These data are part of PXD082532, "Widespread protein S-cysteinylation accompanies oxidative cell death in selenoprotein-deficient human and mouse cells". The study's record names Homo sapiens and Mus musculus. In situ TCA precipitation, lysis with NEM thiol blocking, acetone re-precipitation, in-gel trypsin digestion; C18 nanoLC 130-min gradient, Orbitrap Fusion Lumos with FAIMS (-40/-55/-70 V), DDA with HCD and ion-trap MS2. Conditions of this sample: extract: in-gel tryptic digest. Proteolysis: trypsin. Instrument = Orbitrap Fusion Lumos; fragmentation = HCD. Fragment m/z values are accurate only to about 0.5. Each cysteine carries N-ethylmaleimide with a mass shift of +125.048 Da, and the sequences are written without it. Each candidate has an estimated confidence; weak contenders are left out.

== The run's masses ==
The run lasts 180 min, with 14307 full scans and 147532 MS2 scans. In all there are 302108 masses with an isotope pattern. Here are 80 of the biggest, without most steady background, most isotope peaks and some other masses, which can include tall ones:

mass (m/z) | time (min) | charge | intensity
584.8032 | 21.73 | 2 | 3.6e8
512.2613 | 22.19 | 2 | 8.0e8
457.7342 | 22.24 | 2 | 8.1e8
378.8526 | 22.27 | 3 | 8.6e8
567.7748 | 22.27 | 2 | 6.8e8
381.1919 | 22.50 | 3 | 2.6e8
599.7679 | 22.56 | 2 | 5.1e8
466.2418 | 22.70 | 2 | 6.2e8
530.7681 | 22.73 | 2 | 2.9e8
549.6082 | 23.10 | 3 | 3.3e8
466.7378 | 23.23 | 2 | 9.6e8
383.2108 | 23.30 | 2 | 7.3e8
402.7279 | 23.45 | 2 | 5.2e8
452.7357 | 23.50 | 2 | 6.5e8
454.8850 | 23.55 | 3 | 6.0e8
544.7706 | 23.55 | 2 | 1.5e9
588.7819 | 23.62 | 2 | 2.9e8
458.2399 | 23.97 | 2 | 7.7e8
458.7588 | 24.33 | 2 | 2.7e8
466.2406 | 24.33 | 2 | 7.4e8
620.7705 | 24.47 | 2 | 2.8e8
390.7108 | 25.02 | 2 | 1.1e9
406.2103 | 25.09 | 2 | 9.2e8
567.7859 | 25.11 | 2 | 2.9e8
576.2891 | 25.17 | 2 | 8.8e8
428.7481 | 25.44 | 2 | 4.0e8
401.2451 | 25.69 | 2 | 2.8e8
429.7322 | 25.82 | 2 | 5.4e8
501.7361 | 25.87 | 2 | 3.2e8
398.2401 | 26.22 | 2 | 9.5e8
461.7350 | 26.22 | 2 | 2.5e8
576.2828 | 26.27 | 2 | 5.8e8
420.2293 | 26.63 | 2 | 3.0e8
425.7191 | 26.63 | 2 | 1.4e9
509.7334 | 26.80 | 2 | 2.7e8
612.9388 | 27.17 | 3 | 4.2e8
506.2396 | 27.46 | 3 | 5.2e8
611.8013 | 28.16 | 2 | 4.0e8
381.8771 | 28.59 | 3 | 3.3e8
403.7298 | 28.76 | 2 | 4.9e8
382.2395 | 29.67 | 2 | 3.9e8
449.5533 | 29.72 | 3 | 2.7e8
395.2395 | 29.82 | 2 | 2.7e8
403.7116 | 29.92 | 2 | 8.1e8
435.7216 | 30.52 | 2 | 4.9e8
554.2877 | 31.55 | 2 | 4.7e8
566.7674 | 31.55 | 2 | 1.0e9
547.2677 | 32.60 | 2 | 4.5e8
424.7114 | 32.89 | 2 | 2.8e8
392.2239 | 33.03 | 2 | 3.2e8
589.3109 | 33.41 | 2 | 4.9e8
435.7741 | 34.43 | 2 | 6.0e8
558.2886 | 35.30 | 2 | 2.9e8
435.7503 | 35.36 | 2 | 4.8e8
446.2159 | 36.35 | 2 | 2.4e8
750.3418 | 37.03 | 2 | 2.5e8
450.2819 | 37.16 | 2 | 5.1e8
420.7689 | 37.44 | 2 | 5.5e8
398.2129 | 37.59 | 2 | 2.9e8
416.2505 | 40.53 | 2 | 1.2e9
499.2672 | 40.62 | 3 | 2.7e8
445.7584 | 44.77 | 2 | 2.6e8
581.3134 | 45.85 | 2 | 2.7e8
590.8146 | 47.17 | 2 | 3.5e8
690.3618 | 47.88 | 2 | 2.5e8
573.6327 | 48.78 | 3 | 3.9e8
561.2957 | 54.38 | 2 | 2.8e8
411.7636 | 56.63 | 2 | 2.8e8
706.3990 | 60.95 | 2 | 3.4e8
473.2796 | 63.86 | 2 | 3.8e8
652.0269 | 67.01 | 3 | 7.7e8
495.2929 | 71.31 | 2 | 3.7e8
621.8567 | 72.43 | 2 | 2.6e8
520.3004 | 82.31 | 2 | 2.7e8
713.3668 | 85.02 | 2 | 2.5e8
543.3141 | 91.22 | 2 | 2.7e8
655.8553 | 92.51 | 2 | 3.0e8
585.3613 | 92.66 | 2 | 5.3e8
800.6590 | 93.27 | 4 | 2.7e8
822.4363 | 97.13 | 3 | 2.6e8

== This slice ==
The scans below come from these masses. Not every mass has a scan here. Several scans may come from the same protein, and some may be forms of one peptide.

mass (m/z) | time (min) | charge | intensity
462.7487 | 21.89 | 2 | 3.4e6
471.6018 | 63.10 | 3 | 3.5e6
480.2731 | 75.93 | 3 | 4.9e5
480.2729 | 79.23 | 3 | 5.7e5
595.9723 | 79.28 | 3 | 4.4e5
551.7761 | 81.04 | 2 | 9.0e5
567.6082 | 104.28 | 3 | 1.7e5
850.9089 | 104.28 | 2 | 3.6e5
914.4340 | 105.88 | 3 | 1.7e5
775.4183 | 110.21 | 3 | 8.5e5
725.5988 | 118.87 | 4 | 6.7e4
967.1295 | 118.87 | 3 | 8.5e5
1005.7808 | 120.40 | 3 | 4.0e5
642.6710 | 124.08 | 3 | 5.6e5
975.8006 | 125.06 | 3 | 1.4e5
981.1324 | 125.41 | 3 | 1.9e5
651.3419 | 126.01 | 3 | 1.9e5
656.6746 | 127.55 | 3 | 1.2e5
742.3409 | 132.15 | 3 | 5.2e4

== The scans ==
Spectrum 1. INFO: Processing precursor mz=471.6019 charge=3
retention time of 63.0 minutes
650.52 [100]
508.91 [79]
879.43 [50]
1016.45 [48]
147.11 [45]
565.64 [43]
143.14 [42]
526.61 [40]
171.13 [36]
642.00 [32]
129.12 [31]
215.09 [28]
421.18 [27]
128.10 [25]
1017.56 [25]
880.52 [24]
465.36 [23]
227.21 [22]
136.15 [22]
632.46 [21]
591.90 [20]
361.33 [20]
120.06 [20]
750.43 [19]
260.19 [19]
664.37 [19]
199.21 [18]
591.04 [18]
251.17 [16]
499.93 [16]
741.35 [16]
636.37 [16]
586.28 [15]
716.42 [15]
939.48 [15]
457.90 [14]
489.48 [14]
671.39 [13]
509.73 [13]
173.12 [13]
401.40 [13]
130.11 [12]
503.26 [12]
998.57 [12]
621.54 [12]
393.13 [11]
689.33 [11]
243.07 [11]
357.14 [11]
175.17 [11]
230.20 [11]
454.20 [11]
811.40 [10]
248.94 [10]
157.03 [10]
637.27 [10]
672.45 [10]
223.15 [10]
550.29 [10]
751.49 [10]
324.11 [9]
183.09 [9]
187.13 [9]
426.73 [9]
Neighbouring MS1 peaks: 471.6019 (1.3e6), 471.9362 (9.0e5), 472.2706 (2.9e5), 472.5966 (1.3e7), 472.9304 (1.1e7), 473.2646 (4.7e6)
ID: IGILHENFQTLK (confident)
From: Cytoplasmic dynein 1 light intermediate chain 1 (DYNC1LI1, Q9Y6G9, Homo sapiens)
Fragment annotation: immonium F (120.06), y1-H2O+ (129.12), a2+ (143.14), y1+ (147.11), b2+ (171.13), y2+ (260.19), y3+ (361.33), y8++ (508.91), b9++ (526.61), y9++ (565.64), y5+ (636.37), y11++ (650.52), y6+ (750.43), y6+ 13C (751.49), y7+ (879.43), y7+ 13C (880.52), y8+ (1016.45), y8+ 13C (1017.56)

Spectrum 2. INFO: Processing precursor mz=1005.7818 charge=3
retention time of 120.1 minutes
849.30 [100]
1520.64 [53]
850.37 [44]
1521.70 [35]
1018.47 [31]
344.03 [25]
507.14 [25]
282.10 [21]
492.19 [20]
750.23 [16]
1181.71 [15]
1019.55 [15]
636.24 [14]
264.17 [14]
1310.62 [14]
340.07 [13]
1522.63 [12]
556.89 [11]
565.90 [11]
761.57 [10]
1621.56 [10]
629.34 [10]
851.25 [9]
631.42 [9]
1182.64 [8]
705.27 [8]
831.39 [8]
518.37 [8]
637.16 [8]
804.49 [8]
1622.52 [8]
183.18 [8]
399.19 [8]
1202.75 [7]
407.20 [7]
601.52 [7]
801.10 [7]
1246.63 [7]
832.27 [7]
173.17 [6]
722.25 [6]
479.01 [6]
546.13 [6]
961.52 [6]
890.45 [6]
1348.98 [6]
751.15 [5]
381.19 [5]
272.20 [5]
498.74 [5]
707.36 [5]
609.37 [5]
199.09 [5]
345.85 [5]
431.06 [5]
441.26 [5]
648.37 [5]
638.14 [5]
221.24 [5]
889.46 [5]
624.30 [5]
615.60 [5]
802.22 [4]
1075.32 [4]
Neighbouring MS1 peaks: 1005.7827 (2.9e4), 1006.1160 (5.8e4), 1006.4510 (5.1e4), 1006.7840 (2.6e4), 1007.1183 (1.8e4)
ID: CDYENVPTTVFTPLEYGACGLSEEK (confident)
From: Thioredoxin reductase 1, cytoplasmic (TXNRD1, Q16881, Homo sapiens)
Fragment annotation: b2+ (344.03), y4+ (492.19), b3+ (507.14), b4+ (636.24), b4+ 13C (637.16), a5+ (722.25), b5+ (750.23), b5+ 13C (751.15), b6+ (849.30), b6+ 13C (850.37), y7+ (890.45), y8+ (961.52), y9+ (1018.47), y9+ 13C (1019.55), y21-H2O++ (1181.71), y11+ (1310.62), y13+ (1520.64), y13+ 13C (1521.70)

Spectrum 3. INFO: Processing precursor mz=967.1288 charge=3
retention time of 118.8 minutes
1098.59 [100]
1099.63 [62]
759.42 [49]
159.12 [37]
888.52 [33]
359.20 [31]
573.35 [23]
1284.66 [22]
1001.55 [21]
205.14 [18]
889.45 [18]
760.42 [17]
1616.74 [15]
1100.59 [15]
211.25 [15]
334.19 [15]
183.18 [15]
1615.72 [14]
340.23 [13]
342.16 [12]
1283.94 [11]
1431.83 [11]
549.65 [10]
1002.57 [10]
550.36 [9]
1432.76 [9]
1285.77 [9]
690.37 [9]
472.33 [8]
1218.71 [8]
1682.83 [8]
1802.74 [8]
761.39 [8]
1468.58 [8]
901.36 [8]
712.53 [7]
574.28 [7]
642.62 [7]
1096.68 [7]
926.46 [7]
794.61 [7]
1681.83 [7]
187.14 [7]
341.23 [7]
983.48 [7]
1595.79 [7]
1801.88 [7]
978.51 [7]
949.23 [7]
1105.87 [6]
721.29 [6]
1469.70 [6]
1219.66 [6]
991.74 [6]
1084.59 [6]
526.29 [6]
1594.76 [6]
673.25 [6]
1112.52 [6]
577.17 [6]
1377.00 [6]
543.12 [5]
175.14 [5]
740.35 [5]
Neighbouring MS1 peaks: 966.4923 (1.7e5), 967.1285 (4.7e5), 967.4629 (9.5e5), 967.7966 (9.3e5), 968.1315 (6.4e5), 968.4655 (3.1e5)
ID: FGEENIEVYHSYFWPLEWTIPSR (confident)
From: Thioredoxin reductase 1, cytoplasmic (TXNRD1, Q16881, Homo sapiens)
Fragment annotation: immonium W (159.12), y1+ (175.14), b2-H2O+ (187.14), b2+ (205.14), b3+ (334.19), y3-NH3+ (342.16), y3+ (359.20), y4+ (472.33), y5+ (573.35), y5+ 13C (574.28), b5+ (577.17), b6-NH3+ (673.25), b6+ (690.37), y6+ (759.42), y6+ 13C (760.42), y7+ (888.52), y7+ 13C (889.45), y15++ (991.74), y8+ (1001.55), y8+ 13C (1002.57), y17-H2O++ (1096.68), y9+ (1098.59), y9+ 13C (1099.63), y17++ (1105.87), y20++ (1283.94), y10+ (1284.66), y10+ 13C (1285.77), y22++ (1377.00), y11+ (1431.83), y11+ 13C (1432.76), b12+ (1468.58), b12+ 13C (1469.70), y12+ (1594.76), y12+ 13C (1595.79), b13+ (1615.72), b13+ 13C (1616.74), y13+ (1681.83), y13+ 13C (1682.83)

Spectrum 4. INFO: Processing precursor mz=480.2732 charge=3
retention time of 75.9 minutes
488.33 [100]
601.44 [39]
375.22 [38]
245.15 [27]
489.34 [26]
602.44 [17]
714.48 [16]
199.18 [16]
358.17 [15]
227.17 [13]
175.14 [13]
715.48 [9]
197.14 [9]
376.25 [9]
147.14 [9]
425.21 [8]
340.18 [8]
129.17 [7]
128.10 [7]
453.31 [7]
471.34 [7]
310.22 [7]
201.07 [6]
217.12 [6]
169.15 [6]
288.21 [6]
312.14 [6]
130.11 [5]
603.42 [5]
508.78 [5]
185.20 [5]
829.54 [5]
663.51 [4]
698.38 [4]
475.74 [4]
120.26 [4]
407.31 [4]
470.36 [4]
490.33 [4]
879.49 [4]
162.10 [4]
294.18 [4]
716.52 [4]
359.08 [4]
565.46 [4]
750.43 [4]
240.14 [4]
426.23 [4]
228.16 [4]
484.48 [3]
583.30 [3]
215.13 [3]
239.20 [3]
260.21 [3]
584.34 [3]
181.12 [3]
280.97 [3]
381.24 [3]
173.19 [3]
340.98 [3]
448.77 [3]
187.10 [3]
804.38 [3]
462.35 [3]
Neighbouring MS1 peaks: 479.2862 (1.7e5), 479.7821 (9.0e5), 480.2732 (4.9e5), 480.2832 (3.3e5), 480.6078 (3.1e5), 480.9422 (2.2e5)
Relative to scan 1, this peptide measures about 26.01 Da heavier. The peaks in common include scan 1's y1+, y2+, y6+, y7+, y8++ and y9++. Moved by the same mass: scan 1's b2+ to 197.14.
ID: (+26.02)-IGILHENFQTLK (fairly confident)
From: Cytoplasmic dynein 1 light intermediate chain 1 (DYNC1LI1, Q9Y6G9, Homo sapiens)
Fragment annotation: y1+ (147.14), a2+ (169.15), b2+ (197.14), y4++ (245.15), y2+ (260.21), b3+ (310.22), y6++ (375.22), y4-H2O+ (471.34), y8++ (508.78), y9++ (565.46), y6+ (750.43), y7+ (879.49)

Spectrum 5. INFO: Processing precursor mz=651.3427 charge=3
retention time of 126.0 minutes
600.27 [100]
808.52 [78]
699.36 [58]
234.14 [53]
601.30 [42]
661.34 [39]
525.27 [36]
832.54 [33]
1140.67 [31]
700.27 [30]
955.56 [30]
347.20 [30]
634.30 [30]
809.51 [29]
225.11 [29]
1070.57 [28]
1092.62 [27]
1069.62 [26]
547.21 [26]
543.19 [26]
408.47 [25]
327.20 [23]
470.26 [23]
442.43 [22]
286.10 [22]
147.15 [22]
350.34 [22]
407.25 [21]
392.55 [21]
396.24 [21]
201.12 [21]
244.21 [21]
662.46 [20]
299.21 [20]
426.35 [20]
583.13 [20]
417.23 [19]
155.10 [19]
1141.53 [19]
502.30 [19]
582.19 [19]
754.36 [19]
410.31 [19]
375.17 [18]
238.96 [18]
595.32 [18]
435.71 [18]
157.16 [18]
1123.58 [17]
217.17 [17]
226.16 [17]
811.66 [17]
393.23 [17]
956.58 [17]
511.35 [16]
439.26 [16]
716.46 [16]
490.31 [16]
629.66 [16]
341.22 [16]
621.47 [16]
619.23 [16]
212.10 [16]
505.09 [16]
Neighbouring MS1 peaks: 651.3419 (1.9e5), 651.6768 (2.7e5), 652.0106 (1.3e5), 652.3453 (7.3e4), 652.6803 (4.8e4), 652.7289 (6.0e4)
ID: (+26.02)-AGATSEGVLANFFNSLLSK (fairly confident)
From: Cytoplasmic dynein 1 light intermediate chain 1 (DYNC1LI1, Q9Y6G9, Homo sapiens)
Fragment annotation: y1+ (147.15), b2+ (155.10), y2-NH3+ (217.17), y2+ (234.14), a4+ (299.21), b4+ (327.20), y3+ (347.20), b5-H2O+ (396.24), b10++ (442.43), b11-H2O++ (490.31), b6-H2O+ (525.27), b6+ (543.19), y5+ (547.21), b7+ (600.27), b7+ 13C (601.30), y6+ (661.34), y6+ 13C (662.46), b8+ (699.36), b8+ 13C (700.27), y7+ (808.52), y7+ 13C (809.51), y8+ (955.56), y8+ 13C (956.58), y9+ (1069.62), y10-NH3+ (1123.58), y10+ (1140.67), y10+ 13C (1141.53)

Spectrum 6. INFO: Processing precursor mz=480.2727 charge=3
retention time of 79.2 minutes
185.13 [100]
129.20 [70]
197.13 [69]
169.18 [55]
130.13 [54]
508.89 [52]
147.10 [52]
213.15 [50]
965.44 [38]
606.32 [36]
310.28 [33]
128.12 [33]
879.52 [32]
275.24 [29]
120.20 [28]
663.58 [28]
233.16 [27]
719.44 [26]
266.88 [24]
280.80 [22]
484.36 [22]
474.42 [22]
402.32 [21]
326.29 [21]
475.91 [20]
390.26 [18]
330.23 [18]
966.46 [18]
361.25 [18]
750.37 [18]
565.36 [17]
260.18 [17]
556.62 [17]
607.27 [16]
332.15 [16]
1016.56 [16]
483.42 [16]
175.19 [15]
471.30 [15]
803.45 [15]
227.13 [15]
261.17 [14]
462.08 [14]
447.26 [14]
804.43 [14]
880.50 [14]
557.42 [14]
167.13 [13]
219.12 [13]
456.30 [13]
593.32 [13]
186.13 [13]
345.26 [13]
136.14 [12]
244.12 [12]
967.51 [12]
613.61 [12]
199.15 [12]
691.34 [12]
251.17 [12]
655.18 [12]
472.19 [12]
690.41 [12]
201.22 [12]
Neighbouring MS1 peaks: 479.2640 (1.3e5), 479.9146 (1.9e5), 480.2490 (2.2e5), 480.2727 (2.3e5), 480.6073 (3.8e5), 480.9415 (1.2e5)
Same precursor as scan 4, but 3 min later. The peaks in common include scan 4's b2+, b3+, y1+, y2+, y6+, y7+, y8++ and y9++.
ID: (+26.02)-IGILHENFQTLK (leaning)
From: Cytoplasmic dynein 1 light intermediate chain 1 (DYNC1LI1, Q9Y6G9, Homo sapiens), if the peptide is right
Fragment annotation: immonium F (120.20), y1-H2O+ (129.20), y1+ (147.10), a2+ (169.18), b2+ (197.13), y2+ (260.18), b5++ (280.80), b3+ (310.28), b6++ (345.26), y3+ (361.25), b7++ (402.32), y4-H2O+ (471.30), parent-H2O+++ (474.42), b8++ (475.91), y8++ (508.89), y9++ (565.36), y6+ (750.37), b7+ (803.45), y7+ (879.52), y7+ 13C (880.50), y8+ (1016.56)

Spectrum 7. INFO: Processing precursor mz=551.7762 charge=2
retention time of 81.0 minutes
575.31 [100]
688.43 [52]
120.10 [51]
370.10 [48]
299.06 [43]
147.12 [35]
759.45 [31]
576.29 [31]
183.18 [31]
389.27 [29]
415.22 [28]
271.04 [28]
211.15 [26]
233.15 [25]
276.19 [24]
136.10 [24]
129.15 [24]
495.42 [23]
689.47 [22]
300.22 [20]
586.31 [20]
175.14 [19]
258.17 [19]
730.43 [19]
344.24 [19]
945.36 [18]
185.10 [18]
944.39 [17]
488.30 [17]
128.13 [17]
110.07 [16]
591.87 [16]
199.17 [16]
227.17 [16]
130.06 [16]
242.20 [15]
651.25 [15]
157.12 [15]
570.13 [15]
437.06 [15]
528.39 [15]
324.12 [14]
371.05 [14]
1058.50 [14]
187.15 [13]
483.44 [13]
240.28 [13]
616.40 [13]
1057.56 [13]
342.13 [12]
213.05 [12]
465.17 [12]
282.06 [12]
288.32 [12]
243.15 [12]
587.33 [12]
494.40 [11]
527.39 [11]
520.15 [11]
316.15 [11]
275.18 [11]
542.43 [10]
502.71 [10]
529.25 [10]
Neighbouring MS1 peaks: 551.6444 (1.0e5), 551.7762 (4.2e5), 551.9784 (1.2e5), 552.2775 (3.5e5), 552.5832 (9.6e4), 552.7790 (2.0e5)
ID: CDAISVLEK (confident)
From: Cytoplasmic dynein 1 light intermediate chain 1 (DYNC1LI1, Q9Y6G9, Homo sapiens)
Fragment annotation: y1-H2O+ (129.15), y1+ (147.12), y2-H2O+ (258.17), y2+ (276.19), y5++ (288.32), a2+ (316.15), b2+ (344.24), y3+ (389.27), b3+ (415.22), y4+ (488.30), y5+ (575.31), y5+ 13C (576.29), y6+ (688.43), y6+ 13C (689.47), y7+ (759.45)

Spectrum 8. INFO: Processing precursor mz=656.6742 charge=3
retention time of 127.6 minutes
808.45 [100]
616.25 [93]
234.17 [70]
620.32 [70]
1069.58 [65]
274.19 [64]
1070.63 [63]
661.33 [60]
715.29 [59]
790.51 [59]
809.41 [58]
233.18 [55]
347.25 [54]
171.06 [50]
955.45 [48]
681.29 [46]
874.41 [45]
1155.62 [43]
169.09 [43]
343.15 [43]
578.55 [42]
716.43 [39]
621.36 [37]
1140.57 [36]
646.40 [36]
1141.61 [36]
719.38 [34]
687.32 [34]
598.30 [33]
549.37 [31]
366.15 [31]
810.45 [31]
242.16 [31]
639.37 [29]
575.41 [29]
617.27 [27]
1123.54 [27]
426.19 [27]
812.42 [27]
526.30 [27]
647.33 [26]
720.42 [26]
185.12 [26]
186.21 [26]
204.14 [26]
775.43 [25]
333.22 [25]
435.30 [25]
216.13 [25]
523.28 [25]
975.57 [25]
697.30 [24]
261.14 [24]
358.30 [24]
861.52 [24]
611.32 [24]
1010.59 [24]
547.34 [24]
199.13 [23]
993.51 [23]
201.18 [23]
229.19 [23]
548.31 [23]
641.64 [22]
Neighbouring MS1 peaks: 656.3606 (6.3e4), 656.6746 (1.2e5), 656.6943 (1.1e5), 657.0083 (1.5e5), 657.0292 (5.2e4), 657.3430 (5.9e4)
Compared with scan 5, this peptide measures about 15.99 Da heavier. Recurring here: that scan's y2+, y3+, y5+, y6+, y7+, y8+, y9+ and y10+. Moved by the same mass: scan 5's b2+ to 171.06, b4+ to 343.15, b7+ to 616.25, b8+ to 715.29.
ID: (+42.01)-AGATSEGVLANFFNSLLSK (fairly confident)
From: Cytoplasmic dynein 1 light intermediate chain 1 (DYNC1LI1, Q9Y6G9, Homo sapiens)
Fragment annotation: b2+ (171.06), y2-H2O+ (216.13), y2+ (234.17), b3+ (242.16), y5++ (274.19), b4+ (343.15), y3+ (347.25), b8++ (358.30), y9-H2O++ (526.30), y5+ (547.34), b7+ (616.25), b7+ 13C (617.27), y6+ (661.33), b8-H2O+ (697.30), b8+ (715.29), y7+ (808.45), y7+ 13C (809.41), y8+ (955.45), y9+ (1069.58), y10-NH3+ (1123.54), y10+ (1140.57)

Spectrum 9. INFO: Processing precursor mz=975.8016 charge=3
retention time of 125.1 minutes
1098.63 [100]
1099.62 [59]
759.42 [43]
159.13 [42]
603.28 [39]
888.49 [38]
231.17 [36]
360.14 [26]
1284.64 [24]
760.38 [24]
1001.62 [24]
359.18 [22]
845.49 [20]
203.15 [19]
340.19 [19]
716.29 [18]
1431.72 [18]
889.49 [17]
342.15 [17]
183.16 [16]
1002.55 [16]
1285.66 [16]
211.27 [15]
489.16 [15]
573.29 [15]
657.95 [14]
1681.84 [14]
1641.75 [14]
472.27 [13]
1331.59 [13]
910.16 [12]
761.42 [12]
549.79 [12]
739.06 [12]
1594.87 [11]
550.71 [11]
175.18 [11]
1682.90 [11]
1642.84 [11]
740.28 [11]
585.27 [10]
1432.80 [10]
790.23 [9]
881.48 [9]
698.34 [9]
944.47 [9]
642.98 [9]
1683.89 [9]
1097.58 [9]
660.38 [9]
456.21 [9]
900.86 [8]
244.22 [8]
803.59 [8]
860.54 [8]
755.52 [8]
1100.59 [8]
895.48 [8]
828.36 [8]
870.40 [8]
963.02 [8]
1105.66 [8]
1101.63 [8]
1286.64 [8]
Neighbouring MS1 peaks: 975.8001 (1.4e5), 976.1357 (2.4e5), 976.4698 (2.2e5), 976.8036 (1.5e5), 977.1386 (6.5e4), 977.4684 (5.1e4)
Against scan 3, this peptide measures about 26.02 Da heavier. Recurring here: scan 3's y7+, y8+, y9+, y10+, y11+, y12+, y13+ and y17++. Moved by the same mass: scan 3's b2+ to 231.17, b3+ to 360.14, b5+ to 603.28, b6+ to 716.29, b13+ to 1641.75.
ID: (+26.02)-FGEENIEVYHSYFWPLEWTIPSR (fairly confident)
From: Thioredoxin reductase 1, cytoplasmic (TXNRD1, Q16881, Homo sapiens)
Fragment annotation: immonium W (159.13), y1+ (175.18), a2+ (203.15), b2+ (231.17), y2-H2O+ (244.22), b3-H2O+ or y3-NH3+ (342.15), y3+ (359.18), b3+ (360.14), y4+ (472.27), b4+ (489.16), y9++ (549.79), y5+ (573.29), b5-H2O+ (585.27), b5+ (603.28), y10++ (642.98), b6-H2O+ (698.34), b6+ (716.29), b12-H2O++ (739.06), y6+ (759.42), y6+ 13C (760.38), b7-NH3+ (828.36), b7+ (845.49), y7-H2O+ (870.40), y7+ (888.49), y7+ 13C (889.49), y14++ (910.16), b8+ (944.47), b15++ (963.02), y8+ (1001.62), y8+ 13C (1002.55), y9+ (1098.63), y9+ 13C (1099.62), y17++ (1105.66), y10+ (1284.64), y10+ 13C (1285.66), b11+ (1331.59), y11+ (1431.72), y11+ 13C (1432.80), y12+ (1594.87), b13+ (1641.75), b13+ 13C (1642.84), y13+ (1681.84), y13+ 13C (1682.90)

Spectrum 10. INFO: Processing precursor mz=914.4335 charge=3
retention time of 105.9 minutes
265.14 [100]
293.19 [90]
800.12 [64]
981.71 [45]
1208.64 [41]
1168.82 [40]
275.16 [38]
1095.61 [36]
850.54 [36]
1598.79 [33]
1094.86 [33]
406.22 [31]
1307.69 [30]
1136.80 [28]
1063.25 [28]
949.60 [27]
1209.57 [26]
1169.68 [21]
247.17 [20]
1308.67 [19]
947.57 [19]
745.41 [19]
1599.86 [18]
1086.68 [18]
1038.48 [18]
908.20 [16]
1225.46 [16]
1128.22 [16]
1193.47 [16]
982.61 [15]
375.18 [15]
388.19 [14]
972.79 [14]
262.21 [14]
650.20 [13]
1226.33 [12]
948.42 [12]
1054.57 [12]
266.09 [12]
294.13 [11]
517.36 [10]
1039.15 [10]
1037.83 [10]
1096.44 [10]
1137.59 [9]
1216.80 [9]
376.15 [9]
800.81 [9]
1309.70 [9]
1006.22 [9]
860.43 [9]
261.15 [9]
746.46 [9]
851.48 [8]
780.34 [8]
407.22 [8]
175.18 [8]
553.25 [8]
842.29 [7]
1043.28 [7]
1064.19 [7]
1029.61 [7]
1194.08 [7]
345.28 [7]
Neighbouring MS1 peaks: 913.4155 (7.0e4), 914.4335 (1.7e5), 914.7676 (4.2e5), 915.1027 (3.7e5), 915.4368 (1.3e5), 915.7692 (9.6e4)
ID: (+42.01)-SYLFNIM(+15.99)DTPGHVNFSDEVTAGLR (leaning)
From: 116 kDa U5 small nuclear ribonucleoprotein component (EFTUD2, Q15029, Homo sapiens), if the peptide is right
Fragment annotation: y1+ (175.18), a2+ (265.14), b2-H2O+ (275.16), b2+ (293.19), y3+ (345.28), b3-H2O+ (388.19), b3+ (406.22), b3+ 13C (407.22), y5+ (517.36), b4+ (553.25), y7+ (745.41), y7+ 13C (746.46), b6+ (780.34), y15++ (800.12), y16++ (850.54), y8+ (860.43), y17++ (908.20), y9+ (947.57), y9+ 13C (948.42), y18++ (981.71), y19++ (1038.48), b18-H2O++ (1054.57), y20++ (1094.86), y21++ (1168.82), y11+ (1208.64), y11+ 13C (1209.57), y22++ (1225.46), y12+ (1307.69), y12+ 13C (1308.67), y15+ (1598.79), y15+ 13C (1599.86)

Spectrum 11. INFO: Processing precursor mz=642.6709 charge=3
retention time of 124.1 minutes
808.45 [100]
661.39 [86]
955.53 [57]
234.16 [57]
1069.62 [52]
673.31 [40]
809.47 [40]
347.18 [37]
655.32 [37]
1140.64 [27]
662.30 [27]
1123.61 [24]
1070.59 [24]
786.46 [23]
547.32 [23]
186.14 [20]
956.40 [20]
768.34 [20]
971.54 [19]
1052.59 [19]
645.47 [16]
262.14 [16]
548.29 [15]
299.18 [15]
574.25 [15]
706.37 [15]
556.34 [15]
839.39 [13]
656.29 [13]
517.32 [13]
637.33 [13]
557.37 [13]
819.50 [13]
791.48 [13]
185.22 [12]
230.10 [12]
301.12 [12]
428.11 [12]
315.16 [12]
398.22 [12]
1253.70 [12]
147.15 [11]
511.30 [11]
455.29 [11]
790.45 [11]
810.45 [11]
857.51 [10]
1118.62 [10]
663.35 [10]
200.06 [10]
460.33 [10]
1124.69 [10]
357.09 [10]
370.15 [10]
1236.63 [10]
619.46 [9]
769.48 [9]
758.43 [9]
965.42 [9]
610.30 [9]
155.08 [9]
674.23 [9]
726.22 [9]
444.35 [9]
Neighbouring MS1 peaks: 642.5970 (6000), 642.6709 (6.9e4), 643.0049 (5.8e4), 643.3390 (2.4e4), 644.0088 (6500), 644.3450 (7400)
Relative to scan 5, the neutral mass is about 26.02 Da lighter. Shared peaks include scan 5's y2+, y3+, y5+, y6+, y7+, y8+, y9+ and y10+. Shifted by that mass: scan 5's b4+ to 301.12, b6+ to 517.32, b7+ to 574.25, b8+ to 673.31.
ID: AGATSEGVLANFFNSLLSK (confident)
From: Cytoplasmic dynein 1 light intermediate chain 1 (DYNC1LI1, Q9Y6G9, Homo sapiens)
Fragment annotation: y1+ (147.15), b3+ (200.06), y2+ (234.16), b4+ (301.12), y3+ (347.18), b5-H2O+ (370.15), y4+ (460.33), b6+ (517.32), y5+ (547.32), b7-H2O+ (556.34), b7+ (574.25), b8-H2O+ (655.32), b8-H2O+ 13C (656.29), y6+ (661.39), y6+ 13C (662.30), b8+ (673.31), b8+ 13C (674.23), b9+ (786.46), b16++ or y7-H2O+ (790.45), y7-NH3+ (791.48), y7+ (808.45), y7+ 13C (809.47), b10-H2O+ (839.39), b10+ (857.51), y8+ (955.53), y8+ 13C (956.40), b11+ (971.54), y9-NH3+ (1052.59), y9+ (1069.62), y9+ 13C (1070.59), b12+ (1118.62), y10-NH3+ (1123.61), y10-NH3+ 13C (1124.69), y10+ (1140.64), y11-NH3+ (1236.63), y11+ (1253.70)

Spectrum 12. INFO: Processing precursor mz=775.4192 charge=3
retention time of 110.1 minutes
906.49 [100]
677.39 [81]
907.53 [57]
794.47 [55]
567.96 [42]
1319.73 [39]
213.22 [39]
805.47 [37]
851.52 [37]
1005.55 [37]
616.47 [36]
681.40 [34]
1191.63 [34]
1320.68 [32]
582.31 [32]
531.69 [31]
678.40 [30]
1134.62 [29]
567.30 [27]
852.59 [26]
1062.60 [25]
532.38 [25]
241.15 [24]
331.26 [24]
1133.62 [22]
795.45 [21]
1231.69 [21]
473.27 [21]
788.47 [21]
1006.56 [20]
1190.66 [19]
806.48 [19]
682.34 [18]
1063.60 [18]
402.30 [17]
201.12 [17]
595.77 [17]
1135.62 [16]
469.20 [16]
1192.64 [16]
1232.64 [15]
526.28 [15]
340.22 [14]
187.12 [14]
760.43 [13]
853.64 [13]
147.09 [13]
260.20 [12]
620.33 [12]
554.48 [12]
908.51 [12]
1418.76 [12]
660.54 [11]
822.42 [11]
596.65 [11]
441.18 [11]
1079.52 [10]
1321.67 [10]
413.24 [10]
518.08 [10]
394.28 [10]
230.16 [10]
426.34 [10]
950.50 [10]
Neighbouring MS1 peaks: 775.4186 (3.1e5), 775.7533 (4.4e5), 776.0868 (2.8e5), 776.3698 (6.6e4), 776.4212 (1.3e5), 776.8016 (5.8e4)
ID: (+42.01)-VVGFHVLGPNAGEVTQGFAAALK (doubtful)
From: Thioredoxin reductase 1, cytoplasmic (TXNRD1, Q16881, Homo sapiens), if the peptide is right
Fragment annotation: y1+ (147.09), a2+ (213.22), b2+ (241.15), y2+ (260.20), y3+ (331.26), y4+ (402.30), b8++ (426.34), y5+ (473.27), b10++ (531.69), b11++ (567.30), y11++ (567.96), b5+ (582.31), b12++ (595.77), y6+ (620.33), b13++ (660.54), y7+ (677.39), y7+ 13C (678.40), b6+ (681.40), b6+ 13C (682.34), b15++ (760.43), y8-NH3+ (788.47), b7+ (794.47), b7+ 13C (795.45), y8+ (805.47), y8+ 13C (806.48), y17++ (822.42), b8+ (851.52), y9+ (906.49), y9+ 13C (907.53), y10+ (1005.55), y10+ 13C (1006.56), b10+ (1062.60), b10+ 13C (1063.60), b11+ (1133.62), y11+ (1134.62), y11+ 13C (1135.62), b12+ (1190.66), y12+ (1191.63), y12+ 13C (1192.64), b13+ (1319.73), b13+ 13C (1320.68), b14+ (1418.76)

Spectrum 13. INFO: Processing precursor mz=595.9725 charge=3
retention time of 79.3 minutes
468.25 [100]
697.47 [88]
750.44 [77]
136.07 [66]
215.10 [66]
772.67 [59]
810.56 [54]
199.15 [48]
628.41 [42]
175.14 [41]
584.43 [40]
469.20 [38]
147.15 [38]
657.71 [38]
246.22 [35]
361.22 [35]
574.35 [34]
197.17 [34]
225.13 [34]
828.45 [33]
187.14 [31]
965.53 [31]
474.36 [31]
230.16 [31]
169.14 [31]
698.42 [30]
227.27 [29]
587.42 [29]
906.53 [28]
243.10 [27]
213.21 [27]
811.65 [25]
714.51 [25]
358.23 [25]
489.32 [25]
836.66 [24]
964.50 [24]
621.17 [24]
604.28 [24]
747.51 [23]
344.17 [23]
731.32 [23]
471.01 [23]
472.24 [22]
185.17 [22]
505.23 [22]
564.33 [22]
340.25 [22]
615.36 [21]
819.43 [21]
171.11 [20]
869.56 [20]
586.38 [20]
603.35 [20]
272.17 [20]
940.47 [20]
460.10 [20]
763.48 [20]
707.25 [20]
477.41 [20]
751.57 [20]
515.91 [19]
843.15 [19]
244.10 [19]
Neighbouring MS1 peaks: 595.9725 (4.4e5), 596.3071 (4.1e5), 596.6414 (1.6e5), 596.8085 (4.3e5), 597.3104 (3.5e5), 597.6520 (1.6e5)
ID: (+42.01)-AEDNFEDIITKPPVR (fairly confident)
From: Cytoplasmic dynein 1 light intermediate chain 1 (DYNC1LI1, Q9Y6G9, Homo sapiens)
Fragment annotation: y1+ (175.14), a2+ (215.10), b2-H2O+ (225.13), b2+ (243.10), b3+ (358.23), y4+ (468.25), y4+ 13C (469.20), y10++ (584.43), y11++ (657.71), y6+ (697.47), y6+ 13C (698.42), b6-NH3+ (731.32), y13++ (772.67), y7+ (810.56), y7+ 13C (811.65)

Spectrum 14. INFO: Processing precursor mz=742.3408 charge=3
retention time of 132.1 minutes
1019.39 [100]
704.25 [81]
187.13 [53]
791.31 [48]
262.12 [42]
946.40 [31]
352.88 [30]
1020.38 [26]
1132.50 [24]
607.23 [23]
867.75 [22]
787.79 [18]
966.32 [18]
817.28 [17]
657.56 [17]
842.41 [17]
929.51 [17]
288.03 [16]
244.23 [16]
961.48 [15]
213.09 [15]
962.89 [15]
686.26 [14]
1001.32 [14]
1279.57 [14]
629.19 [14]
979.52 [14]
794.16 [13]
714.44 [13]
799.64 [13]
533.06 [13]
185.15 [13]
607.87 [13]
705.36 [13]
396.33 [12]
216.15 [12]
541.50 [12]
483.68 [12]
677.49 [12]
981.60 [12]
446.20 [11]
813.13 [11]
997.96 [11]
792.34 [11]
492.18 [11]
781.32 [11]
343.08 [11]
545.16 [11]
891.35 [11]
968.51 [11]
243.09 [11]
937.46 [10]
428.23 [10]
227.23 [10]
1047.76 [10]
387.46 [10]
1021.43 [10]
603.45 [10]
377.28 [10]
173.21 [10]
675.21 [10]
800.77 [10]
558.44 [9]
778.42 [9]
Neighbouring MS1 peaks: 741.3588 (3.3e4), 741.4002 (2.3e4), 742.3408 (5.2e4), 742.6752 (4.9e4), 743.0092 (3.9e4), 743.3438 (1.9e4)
ID: TLFDQVLEFLCSPDDDSR (confident)
From: Vacuolar protein sorting-associated protein 8 homolog (VPS8, Q8N3P4, Homo sapiens)
Fragment annotation: a2+ (187.13), y2+ (262.12), y6++ or b6++ (352.88), y3+ (377.28), y7++ (396.33), y4+ (492.18), y5+ (607.23), y6-H2O+ or b6-H2O+ (686.26), y6+ (704.25), y6+ 13C (705.36), y7+ (791.31), y7+ 13C (792.34), b7+ (817.28), b8+ (946.40), y8-H2O+ (1001.32), y8+ (1019.39), y8+ 13C (1020.38), y9+ (1132.50), y10+ (1279.57)

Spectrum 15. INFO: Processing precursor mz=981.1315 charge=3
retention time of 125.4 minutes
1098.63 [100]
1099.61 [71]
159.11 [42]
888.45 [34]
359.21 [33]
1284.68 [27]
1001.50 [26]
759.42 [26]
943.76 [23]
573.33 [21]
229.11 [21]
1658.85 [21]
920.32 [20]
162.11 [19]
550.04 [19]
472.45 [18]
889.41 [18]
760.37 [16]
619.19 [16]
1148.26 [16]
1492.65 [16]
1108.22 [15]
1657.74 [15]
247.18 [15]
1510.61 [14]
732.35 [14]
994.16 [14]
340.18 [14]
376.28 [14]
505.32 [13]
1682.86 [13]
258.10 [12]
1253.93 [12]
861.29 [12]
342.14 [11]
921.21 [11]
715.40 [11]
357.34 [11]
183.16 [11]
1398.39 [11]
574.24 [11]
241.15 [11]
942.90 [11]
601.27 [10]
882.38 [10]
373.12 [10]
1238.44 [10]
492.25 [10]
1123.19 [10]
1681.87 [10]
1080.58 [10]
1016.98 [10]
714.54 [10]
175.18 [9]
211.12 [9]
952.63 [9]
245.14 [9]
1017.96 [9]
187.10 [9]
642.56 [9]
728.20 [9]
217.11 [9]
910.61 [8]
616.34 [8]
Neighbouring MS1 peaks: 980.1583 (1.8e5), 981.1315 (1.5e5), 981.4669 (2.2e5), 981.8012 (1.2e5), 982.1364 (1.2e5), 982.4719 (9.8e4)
Relative to scan 3, the neutral mass is about 42.01 Da heavier. The peaks in common include that scan's y3+, y5+, y6+, y7+, y8+, y9+, y10+ and y13+. Shifted by that mass: scan 3's b2+ to 247.18, b3+ to 376.28, b5+ to 619.19, b6+ to 732.35, b12+ to 1510.61.
ID: (+42.01)-FGEENIEVYHSYFWPLEWTIPSR (fairly confident)
From: Thioredoxin reductase 1, cytoplasmic (TXNRD1, Q16881, Homo sapiens)
Fragment annotation: immonium W (159.11), a1+ (162.11), y1+ (175.18), b2-H2O+ (229.11), y2-NH3+ (245.14), b2+ (247.18), y3-NH3+ (342.14), y3+ (359.21), b3+ (376.28), b4+ (505.32), y9++ (550.04), y5+ (573.33), b5-H2O+ (601.27), b5+ (619.19), b6+ (732.35), y6+ (759.42), y6+ 13C (760.37), b7+ (861.29), y7+ (888.45), y7+ 13C (889.41), y8+ (1001.50), y9-H2O+ (1080.58), y9+ (1098.63), y9+ 13C (1099.61), y10+ (1284.68), b12-H2O+ (1492.65), b12+ (1510.61), b13+ (1657.74), y13+ (1681.87)

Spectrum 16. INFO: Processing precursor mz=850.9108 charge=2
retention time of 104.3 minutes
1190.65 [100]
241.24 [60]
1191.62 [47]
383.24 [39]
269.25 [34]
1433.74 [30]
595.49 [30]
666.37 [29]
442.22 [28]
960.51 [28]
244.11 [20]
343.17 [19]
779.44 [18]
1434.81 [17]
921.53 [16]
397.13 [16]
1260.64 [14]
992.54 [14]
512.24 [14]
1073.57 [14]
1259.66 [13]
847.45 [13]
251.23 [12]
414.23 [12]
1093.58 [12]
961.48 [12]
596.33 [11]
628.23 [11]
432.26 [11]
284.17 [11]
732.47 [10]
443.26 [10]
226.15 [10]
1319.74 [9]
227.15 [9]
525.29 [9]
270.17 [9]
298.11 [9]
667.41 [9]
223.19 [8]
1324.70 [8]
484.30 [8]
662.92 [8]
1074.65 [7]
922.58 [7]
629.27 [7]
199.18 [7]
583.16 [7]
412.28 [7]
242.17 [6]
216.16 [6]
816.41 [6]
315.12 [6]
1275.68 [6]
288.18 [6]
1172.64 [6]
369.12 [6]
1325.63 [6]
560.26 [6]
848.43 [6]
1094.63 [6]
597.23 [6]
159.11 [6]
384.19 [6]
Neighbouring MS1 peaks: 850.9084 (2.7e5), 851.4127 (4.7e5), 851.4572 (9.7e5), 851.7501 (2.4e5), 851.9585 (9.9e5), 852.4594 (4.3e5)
ID: CNVWILDGDLYHK (fairly confident)
From: Cytoplasmic dynein 1 light intermediate chain 1 (DYNC1LI1, Q9Y6G9, Homo sapiens) (or a close relative)
Fragment annotation: immonium W (159.11), y2+ (284.17), a2+ (315.12), b2+ (343.17), a3+ (414.23), b3+ (442.22), b3+ 13C (443.26), y4+ (560.26), b4+ (628.23), y6+ (732.47), y7+ (847.45), y7+ 13C (848.43), y8+ (960.51), y8+ 13C (961.48), y9+ (1073.57), y9+ 13C (1074.65), y10+ (1259.66)

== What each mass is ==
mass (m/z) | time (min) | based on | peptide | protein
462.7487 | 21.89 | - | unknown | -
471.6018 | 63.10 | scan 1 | IGILHENFQTLK | DYNC1LI1
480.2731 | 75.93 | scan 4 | (+26.02)-IGILHENFQTLK | DYNC1LI1
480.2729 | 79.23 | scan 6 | (+26.02)-IGILHENFQTLK (uncertain) | DYNC1LI1, if the peptide is right
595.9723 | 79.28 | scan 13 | (+42.01)-AEDNFEDIITKPPVR | DYNC1LI1
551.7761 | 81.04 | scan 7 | CDAISVLEK | DYNC1LI1
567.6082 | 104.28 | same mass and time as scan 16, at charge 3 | CNVWILDGDLYHK | DYNC1LI1 (or a close relative)
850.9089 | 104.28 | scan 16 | CNVWILDGDLYHK | DYNC1LI1 (or a close relative)
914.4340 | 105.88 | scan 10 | (+42.01)-SYLFNIM(+15.99)DTPGHVNFSDEVTAGLR (uncertain) | EFTUD2, if the peptide is right
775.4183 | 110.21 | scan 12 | (+42.01)-VVGFHVLGPNAGEVTQGFAAALK (only a guess) | TXNRD1, if the peptide is right
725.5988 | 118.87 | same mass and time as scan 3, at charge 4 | FGEENIEVYHSYFWPLEWTIPSR | TXNRD1
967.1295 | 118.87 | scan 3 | FGEENIEVYHSYFWPLEWTIPSR | TXNRD1
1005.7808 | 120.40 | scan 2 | CDYENVPTTVFTPLEYGACGLSEEK | TXNRD1
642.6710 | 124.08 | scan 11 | AGATSEGVLANFFNSLLSK | DYNC1LI1
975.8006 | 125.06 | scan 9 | (+26.02)-FGEENIEVYHSYFWPLEWTIPSR | TXNRD1
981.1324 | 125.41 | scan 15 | (+42.01)-FGEENIEVYHSYFWPLEWTIPSR | TXNRD1
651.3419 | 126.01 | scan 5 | (+26.02)-AGATSEGVLANFFNSLLSK | DYNC1LI1
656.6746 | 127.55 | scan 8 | (+42.01)-AGATSEGVLANFFNSLLSK | DYNC1LI1
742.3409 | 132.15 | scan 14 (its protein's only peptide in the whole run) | TLFDQVLEFLCSPDDDSR | VPS8 (rests on one peptide)

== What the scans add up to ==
- Scans 1, 4, 5, 7, 8, 11, 13 and 16: 5 peptides of Cytoplasmic dynein 1 light intermediate chain 1 (DYNC1LI1, Q9Y6G9, Homo sapiens). These scans cover residues 117-129, 247-255, 333-359 and 436-454 of its 523 residues. 1 of the peptides could also come from a close relative. Scan 6 may belong here too.
- Scans 2, 3, 9 and 15: 2 peptides of Thioredoxin reductase 1, cytoplasmic (TXNRD1, Q16881, Homo sapiens). These scans cover residues 515-539 and 544-566 of its 649 residues. Scan 12 may belong here too.